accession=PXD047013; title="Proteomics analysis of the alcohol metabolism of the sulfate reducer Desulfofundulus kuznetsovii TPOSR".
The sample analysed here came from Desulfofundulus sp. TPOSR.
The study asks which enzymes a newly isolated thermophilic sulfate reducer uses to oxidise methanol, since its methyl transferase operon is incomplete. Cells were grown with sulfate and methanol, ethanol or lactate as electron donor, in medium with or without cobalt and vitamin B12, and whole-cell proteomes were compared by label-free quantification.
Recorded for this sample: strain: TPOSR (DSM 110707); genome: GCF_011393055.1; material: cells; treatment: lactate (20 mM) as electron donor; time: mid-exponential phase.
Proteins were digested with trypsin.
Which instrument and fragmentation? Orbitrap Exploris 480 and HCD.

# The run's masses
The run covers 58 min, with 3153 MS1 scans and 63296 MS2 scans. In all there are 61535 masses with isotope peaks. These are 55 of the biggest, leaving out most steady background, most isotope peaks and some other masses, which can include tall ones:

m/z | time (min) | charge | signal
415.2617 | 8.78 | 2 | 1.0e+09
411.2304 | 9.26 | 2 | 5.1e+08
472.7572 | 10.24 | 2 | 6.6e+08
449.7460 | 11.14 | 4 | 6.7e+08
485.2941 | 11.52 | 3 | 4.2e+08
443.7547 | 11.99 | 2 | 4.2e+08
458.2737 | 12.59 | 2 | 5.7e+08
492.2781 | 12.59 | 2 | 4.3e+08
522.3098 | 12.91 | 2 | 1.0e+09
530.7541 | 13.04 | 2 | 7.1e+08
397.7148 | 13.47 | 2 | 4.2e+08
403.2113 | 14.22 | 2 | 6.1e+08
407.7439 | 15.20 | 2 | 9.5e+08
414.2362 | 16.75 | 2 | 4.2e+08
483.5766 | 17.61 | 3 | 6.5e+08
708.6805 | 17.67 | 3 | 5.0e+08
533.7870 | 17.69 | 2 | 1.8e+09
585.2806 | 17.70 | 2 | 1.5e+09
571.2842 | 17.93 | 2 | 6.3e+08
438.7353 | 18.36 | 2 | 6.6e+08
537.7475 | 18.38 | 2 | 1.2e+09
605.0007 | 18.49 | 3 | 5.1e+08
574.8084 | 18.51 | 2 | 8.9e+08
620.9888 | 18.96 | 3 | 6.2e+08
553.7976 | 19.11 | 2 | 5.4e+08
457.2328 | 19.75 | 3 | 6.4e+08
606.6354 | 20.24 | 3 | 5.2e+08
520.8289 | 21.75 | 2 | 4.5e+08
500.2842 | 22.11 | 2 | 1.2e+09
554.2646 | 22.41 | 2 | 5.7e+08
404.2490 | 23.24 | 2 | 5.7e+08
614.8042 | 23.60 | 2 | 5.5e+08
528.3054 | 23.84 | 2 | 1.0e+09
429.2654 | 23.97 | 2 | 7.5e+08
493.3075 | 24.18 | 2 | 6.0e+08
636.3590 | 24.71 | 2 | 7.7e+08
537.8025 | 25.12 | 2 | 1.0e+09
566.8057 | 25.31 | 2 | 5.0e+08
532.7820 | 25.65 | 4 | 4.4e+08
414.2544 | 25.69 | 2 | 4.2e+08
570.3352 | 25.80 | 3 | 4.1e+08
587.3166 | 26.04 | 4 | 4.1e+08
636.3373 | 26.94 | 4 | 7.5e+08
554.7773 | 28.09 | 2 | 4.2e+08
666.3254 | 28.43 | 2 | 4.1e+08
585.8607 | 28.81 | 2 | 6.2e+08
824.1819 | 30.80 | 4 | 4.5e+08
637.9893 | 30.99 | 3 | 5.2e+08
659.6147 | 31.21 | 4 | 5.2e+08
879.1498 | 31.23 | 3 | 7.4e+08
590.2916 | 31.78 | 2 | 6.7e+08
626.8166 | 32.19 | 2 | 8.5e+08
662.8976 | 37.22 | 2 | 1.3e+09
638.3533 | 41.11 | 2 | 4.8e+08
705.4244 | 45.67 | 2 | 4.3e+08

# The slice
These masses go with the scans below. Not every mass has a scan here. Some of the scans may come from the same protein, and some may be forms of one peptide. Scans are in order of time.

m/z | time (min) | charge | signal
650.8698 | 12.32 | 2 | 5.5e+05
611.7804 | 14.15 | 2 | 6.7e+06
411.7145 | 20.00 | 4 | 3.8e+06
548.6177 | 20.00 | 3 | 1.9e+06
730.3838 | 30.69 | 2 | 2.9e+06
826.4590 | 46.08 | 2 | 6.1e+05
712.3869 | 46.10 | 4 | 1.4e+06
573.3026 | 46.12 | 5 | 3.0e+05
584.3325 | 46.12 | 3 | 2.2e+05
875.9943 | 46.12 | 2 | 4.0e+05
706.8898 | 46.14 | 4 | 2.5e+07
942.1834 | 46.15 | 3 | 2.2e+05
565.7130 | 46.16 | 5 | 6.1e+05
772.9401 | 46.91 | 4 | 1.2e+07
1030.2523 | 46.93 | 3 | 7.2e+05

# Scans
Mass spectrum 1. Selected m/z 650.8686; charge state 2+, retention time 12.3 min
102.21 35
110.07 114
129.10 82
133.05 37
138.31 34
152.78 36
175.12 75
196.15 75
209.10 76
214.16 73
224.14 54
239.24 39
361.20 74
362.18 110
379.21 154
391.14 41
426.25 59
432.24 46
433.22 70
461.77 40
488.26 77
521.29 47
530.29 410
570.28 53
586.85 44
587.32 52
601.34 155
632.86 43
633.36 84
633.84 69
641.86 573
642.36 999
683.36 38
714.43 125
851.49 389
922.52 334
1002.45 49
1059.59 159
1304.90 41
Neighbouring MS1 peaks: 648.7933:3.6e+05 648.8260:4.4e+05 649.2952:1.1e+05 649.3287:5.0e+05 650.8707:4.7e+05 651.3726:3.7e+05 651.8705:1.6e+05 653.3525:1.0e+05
Peptide: unassigned

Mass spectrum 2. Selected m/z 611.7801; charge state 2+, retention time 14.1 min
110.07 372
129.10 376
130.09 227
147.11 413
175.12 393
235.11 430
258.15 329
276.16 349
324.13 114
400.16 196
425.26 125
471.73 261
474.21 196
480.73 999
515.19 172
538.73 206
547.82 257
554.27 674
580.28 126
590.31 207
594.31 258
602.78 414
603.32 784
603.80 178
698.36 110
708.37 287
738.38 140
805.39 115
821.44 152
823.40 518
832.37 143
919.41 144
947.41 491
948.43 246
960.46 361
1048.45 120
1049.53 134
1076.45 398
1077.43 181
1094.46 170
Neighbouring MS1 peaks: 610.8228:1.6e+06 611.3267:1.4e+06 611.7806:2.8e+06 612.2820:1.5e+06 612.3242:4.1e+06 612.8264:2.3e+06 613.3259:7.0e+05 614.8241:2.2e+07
Peptide: DFHDRFEEK
Confidence: 0.99
Other contenders: none
Assigned peaks:
m/z 147.11: y1
m/z 276.16: y2
m/z 708.37: y5
m/z 823.40: y6
m/z 960.46: y7
m/z 480.73: y7(2+)
m/z 554.27: y8(2+)
m/z 400.16: b3
m/z 515.19: b4
m/z 947.41: b7
m/z 474.21: b7(2+)
m/z 1076.45: b8
m/z 538.73: b8(2+)
m/z 129.10: y1-18
m/z 130.09: y1-17
m/z 258.15: y2-18
m/z 805.39: y6-18
m/z 471.73: y7-18(2+)
m/z 235.11: a2
m/z 919.41: a7
m/z 1048.45: a8
m/z 602.78: prec-18(2+)
m/z 110.07: imm. H

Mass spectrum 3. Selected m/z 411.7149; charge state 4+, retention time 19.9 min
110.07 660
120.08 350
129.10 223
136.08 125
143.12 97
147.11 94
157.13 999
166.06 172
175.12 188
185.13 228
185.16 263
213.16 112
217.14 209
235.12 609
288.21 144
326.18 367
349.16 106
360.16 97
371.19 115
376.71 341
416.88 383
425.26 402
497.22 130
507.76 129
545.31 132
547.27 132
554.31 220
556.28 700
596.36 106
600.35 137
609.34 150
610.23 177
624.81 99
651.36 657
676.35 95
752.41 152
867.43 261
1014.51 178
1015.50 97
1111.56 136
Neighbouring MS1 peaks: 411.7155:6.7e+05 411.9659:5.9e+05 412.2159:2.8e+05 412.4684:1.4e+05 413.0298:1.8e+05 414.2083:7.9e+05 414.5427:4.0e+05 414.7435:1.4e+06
Peptide: ALNPHPFDTPEHLR
Confidence: 0.99
Other contenders: none
Assigned peaks:
m/z 175.12: y1
m/z 288.21: y2
m/z 425.26: y3
m/z 554.31: y4
m/z 651.36: y5
m/z 326.18: y5(2+)
m/z 752.41: y6
m/z 376.71: y6(2+)
m/z 867.43: y7
m/z 1014.51: y8
m/z 507.76: y8(2+)
m/z 1111.56: y9
m/z 556.28: y9(2+)
m/z 371.19: y9(3+)
m/z 624.81: y10(2+)
m/z 416.88: y10(3+)
m/z 185.13: b2
m/z 547.27: y9-18(2+)
m/z 157.13: a2
m/z 235.12: int(PH)
m/z 349.16: int(NPH)
m/z 360.16: int(PFD)
m/z 497.22: int(HPFD)
m/z 110.07: imm. H
m/z 120.08: imm. F

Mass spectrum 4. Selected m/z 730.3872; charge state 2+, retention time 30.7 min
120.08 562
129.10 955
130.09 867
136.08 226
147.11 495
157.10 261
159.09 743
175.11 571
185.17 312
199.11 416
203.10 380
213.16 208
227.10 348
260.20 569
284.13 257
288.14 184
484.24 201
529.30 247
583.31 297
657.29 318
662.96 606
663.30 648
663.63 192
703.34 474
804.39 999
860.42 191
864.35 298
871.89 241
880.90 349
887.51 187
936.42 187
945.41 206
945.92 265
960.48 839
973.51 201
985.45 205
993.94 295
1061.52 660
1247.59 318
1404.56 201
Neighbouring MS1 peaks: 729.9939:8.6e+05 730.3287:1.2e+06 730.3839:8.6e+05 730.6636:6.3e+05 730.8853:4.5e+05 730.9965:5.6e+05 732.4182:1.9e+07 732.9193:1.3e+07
Peptide: VLWTGVTGGGDELR
Confidence: 0.90
Other contenders: none
Assigned peaks:
m/z 703.34: y7
m/z 804.39: y8
m/z 960.48: y10
m/z 1061.52: y11
m/z 1247.59: y12
m/z 213.16: b2
m/z 185.17: a2
m/z 159.09: imm. W

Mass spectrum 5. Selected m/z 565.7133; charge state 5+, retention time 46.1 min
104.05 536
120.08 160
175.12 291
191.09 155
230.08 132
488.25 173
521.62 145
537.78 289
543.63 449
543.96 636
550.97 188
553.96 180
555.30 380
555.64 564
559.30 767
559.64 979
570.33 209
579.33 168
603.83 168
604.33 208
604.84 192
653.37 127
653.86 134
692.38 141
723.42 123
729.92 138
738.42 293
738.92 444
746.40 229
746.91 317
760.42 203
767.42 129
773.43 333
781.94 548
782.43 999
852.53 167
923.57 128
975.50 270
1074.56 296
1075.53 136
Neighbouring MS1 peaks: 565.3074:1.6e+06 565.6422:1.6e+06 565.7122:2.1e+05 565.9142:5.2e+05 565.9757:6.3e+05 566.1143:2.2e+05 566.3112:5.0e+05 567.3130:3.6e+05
Peptide: AALNHPELEVVAVNDLTDAGTLAHLLK
Confidence: 0.90
Other contenders: none
Assigned peaks:
m/z 852.53: y8
m/z 923.57: y9
m/z 570.33: y11(2+)
m/z 773.43: y22(3+)
m/z 604.33: b6
m/z 975.50: b9
m/z 488.25: b9(2+)
m/z 1074.56: b10
m/z 537.78: b10(2+)
m/z 781.94: y15-18(2+)
m/z 782.43: y15-17(2+)

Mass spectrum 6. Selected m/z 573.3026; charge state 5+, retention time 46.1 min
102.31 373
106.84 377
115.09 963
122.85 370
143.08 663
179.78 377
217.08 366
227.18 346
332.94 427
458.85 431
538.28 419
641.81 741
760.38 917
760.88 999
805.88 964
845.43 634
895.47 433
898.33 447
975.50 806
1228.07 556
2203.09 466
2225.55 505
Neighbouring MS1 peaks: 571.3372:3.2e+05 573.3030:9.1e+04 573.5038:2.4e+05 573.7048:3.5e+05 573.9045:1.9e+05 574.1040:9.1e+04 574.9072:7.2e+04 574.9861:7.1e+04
Peptide: AALNHPELEVVAVNDLTDAGTLAHLLK, carrying a calcium ion in place of two protons (+37.947 Da) at an undetermined site
Confidence: 0.40
Other contenders: none
Assigned peaks:
m/z 760.38: y14(2+)
m/z 845.43: y16(2+)
m/z 143.08: b2
m/z 975.50: b9
m/z 805.88: b15(2+)
m/z 115.09: a2
m/z 760.88: y14(2+) isotope

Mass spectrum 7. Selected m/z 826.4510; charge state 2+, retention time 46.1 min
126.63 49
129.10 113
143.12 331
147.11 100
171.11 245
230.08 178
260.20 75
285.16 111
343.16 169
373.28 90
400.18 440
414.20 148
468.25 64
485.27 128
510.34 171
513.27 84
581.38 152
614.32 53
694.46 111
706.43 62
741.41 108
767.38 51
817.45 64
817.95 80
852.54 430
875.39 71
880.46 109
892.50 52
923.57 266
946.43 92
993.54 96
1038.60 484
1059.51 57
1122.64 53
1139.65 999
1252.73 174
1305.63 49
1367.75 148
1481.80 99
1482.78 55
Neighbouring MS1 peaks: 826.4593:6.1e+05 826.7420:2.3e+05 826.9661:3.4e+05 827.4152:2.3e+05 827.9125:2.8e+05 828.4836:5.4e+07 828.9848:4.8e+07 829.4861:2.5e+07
Peptide: AVNDLTDAGTLAHLLK
Confidence: 0.90
Other contenders: none
Assigned peaks:
m/z 147.11: y1
m/z 260.20: y2
m/z 373.28: y3
m/z 510.34: y4
m/z 581.38: y5
m/z 694.46: y6
m/z 852.54: y8
m/z 923.57: y9
m/z 1038.60: y10
m/z 1139.65: y11
m/z 1252.73: y12
m/z 1367.75: y13
m/z 1481.80: y14
m/z 741.41: y14(2+)
m/z 171.11: b2
m/z 285.16: b3
m/z 400.18: b4
m/z 513.27: b5
m/z 614.32: b6
m/z 129.10: y1-18
m/z 143.12: a2
m/z 485.27: a5
m/z 817.45: prec-18(2+)
m/z 817.95: prec-17(2+)
m/z 230.08: int(ND)
m/z 343.16: int(NDL)

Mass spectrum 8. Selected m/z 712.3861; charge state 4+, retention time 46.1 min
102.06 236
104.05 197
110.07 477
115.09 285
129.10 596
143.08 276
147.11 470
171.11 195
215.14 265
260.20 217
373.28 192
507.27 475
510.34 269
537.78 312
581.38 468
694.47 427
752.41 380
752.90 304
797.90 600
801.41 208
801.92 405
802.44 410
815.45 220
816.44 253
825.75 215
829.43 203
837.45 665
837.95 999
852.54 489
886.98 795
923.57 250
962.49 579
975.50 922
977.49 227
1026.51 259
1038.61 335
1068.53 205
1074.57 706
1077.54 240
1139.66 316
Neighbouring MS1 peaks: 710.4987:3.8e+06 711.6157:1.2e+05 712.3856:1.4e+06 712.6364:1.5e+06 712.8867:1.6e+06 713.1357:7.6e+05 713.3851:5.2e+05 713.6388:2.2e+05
Compared with scan 5, the neutral mass is about 21.99 Da heavier. The peaks in common include scan 5's b9, b10, b10(2+), y8 and y9.
Peptide: AALNHPELEVVAVNDLTDAGTLAHLLK + a sodium ion in place of a proton (+21.982 Da) (site open)
Confidence: 0.90
Other contenders: none
Assigned peaks:
m/z 147.11: y1
m/z 260.20: y2
m/z 373.28: y3
m/z 510.34: y4
m/z 581.38: y5
m/z 694.47: y6
m/z 852.54: y8
m/z 923.57: y9
m/z 1038.61: y10
m/z 1139.66: y11
m/z 752.41: y14(2+)
m/z 801.92: y15(2+)
m/z 837.45: y16(2+)
m/z 886.98: y17(2+)
m/z 143.08: b2
m/z 507.27: b5
m/z 975.50: b9
m/z 1074.57: b10
m/z 537.78: b10(2+)
m/z 797.90: b15(2+)
m/z 962.49: b18(2+)
m/z 1026.51: b20(2+)
m/z 129.10: y1-18
m/z 829.43: b8-17
m/z 1068.53: b21-17(2+)
m/z 115.09: a2
m/z 171.11: int(VA)
m/z 215.14: int(LT)
m/z 102.06: imm. E
m/z 110.07: imm. H
m/z 837.95: y16(2+) isotope

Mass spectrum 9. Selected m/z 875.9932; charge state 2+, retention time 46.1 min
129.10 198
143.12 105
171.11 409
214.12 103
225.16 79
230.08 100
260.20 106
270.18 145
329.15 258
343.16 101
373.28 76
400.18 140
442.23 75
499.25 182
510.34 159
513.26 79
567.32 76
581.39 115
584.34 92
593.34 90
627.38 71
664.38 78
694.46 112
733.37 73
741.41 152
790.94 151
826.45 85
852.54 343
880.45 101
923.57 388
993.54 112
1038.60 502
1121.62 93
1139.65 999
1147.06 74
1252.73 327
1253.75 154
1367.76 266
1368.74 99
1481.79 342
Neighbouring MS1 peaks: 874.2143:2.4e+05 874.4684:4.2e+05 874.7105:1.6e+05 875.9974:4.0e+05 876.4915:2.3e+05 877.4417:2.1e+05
Compared with scan 7, this peptide measures about 99.08 Da heavier. Recurring here: scan 7's y8, y9, y10, y11, y12, y13, y14 and y14(2+).
Peptide: VAVNDLTDAGTLAHLLK
Confidence: 0.99
Other contenders: none
Assigned peaks:
m/z 260.20: y2
m/z 373.28: y3
m/z 510.34: y4
m/z 581.39: y5
m/z 694.46: y6
m/z 852.54: y8
m/z 923.57: y9
m/z 1038.60: y10
m/z 1139.65: y11
m/z 1252.73: y12
m/z 1367.76: y13
m/z 1481.79: y14
m/z 741.41: y14(2+)
m/z 790.94: y15(2+)
m/z 826.45: y16(2+)
m/z 171.11: b2
m/z 270.18: b3
m/z 499.25: b5
m/z 129.10: y1-18
m/z 1121.62: y11-18
m/z 143.12: a2
m/z 214.12: int(VN)
m/z 230.08: int(ND)
m/z 329.15: int(VND)
m/z 343.16: int(NDL)
m/z 400.18: int(AVND)
m/z 442.23: int(VNDL)

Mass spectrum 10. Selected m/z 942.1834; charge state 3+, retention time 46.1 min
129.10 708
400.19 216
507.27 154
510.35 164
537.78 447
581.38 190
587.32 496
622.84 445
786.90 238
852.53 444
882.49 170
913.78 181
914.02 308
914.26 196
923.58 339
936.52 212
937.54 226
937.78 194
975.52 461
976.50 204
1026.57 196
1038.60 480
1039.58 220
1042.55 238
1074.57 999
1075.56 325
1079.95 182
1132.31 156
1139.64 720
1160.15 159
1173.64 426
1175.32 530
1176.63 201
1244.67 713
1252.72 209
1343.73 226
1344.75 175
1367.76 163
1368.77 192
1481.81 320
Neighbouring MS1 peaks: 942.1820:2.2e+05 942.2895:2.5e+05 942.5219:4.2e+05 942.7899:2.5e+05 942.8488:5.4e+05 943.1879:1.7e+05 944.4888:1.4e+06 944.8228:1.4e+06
Same neutral mass as scan 5, in a different charge state and at about the same time. Shared peaks include scan 5's b10, b10(2+), y8 and y9.
Peptide: AALNHPELEVVAVNDLTDAGTLAHLLK
Confidence: 0.90
Other contenders: none
Assigned peaks:
m/z 581.38: y5
m/z 852.53: y8
m/z 923.58: y9
m/z 1038.60: y10
m/z 1139.64: y11
m/z 1252.72: y12
m/z 1367.76: y13
m/z 1481.81: y14
m/z 507.27: b5
m/z 1074.57: b10
m/z 537.78: b10(2+)
m/z 1173.64: b11
m/z 587.32: b11(2+)
m/z 1244.67: b12
m/z 622.84: b12(2+)
m/z 1343.73: b13
m/z 786.90: b15(2+)
m/z 129.10: y1-18
m/z 936.52: prec-17(3+)
m/z 400.19: int(AVND)
m/z 1368.77: y13 isotope

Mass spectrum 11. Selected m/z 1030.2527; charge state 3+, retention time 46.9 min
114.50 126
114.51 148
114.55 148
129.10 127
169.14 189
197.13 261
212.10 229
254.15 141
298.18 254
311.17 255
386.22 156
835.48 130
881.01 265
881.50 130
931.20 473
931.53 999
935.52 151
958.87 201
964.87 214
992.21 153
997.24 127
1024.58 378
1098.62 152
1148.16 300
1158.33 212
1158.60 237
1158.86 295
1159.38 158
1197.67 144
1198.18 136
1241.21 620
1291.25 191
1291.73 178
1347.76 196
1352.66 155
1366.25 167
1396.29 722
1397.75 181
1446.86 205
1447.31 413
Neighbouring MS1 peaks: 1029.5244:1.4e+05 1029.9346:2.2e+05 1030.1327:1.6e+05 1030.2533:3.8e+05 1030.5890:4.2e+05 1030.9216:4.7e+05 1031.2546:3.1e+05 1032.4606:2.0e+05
Peptide: VPTPNVSVVDLVAELARPTSKEEINAVLK
Confidence: 0.90
Other contenders: none
Assigned peaks:
m/z 1098.62: y20(2+)
m/z 1148.16: y21(2+)
m/z 1241.21: y23(2+)
m/z 1347.76: y25(2+)
m/z 1396.29: y26(2+)
m/z 931.20: y26(3+)
m/z 964.87: y27(3+)
m/z 997.24: y28(3+)
m/z 197.13: b2
m/z 298.18: b3
m/z 1291.73: b13
m/z 881.01: b17(2+)
m/z 129.10: y1-18
m/z 169.14: a2
m/z 1024.58: prec-17(3+)
m/z 311.17: int(PNV)
m/z 931.53: y26(3+) isotope

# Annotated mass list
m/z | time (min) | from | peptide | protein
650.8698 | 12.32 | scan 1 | unknown | -
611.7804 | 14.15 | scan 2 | DFHDRFEEK | C_GCAxxG_C_C family probable redox protein (A0A1M6KWE7)
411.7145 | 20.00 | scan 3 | ALNPHPFDTPEHLR | C_GCAxxG_C_C family probable redox protein (A0A1M6KWE7)
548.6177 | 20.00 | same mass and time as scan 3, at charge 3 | ALNPHPFDTPEHLR | C_GCAxxG_C_C family probable redox protein (A0A1M6KWE7)
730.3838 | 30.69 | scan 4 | VLWTGVTGGGDELR | RNA 2',3'-cyclic phosphodiesterase (A0A1M6A5I0)
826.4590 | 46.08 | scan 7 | AVNDLTDAGTLAHLLK | Glyceraldehyde-3-phosphate dehydrogenase (A0A1M6DLS5)
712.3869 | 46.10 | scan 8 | AALNHPELEVVAVNDLTDAGTLAHLLK + a sodium ion in place of a proton (+21.982 Da) (site open) | Glyceraldehyde-3-phosphate dehydrogenase (A0A1M6DLS5)
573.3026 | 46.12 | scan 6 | AALNHPELEVVAVNDLTDAGTLAHLLK plus a calcium ion in place of two protons (+37.947 Da), site not determined (only a guess) | Glyceraldehyde-3-phosphate dehydrogenase (A0A1M6DLS5), if the peptide is right
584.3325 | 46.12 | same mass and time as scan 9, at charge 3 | VAVNDLTDAGTLAHLLK | Glyceraldehyde-3-phosphate dehydrogenase (A0A1M6DLS5)
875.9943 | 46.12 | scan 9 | VAVNDLTDAGTLAHLLK | Glyceraldehyde-3-phosphate dehydrogenase (A0A1M6DLS5)
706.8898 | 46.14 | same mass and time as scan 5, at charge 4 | AALNHPELEVVAVNDLTDAGTLAHLLK | Glyceraldehyde-3-phosphate dehydrogenase (A0A1M6DLS5)
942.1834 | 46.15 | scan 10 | AALNHPELEVVAVNDLTDAGTLAHLLK | Glyceraldehyde-3-phosphate dehydrogenase (A0A1M6DLS5)
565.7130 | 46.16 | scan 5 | AALNHPELEVVAVNDLTDAGTLAHLLK | Glyceraldehyde-3-phosphate dehydrogenase (A0A1M6DLS5)
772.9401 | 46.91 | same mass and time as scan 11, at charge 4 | VPTPNVSVVDLVAELARPTSKEEINAVLK | a variant or close relative of Glyceraldehyde-3-phosphate dehydrogenase (A0A1M6DLS5)
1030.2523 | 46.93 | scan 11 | VPTPNVSVVDLVAELARPTSKEEINAVLK | a variant or close relative of Glyceraldehyde-3-phosphate dehydrogenase (A0A1M6DLS5)

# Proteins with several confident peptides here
- Scans 2 and 3: 2 peptides of C_GCAxxG_C_C family probable redox protein (SAMN02745219_02990, A0A1M6KWE7, Desulfofundulus thermosubterraneus). These scans cover residues 93-101 and 109-122 of its 145 residues.
- Scans 5, 7, 8, 9, 10 and 11: 4 peptides of Glyceraldehyde-3-phosphate dehydrogenase (SAMN02745219_00963, A0A1M6DLS5, Desulfofundulus thermosubterraneus) or of its close relatives. Scan 6 may belong here too.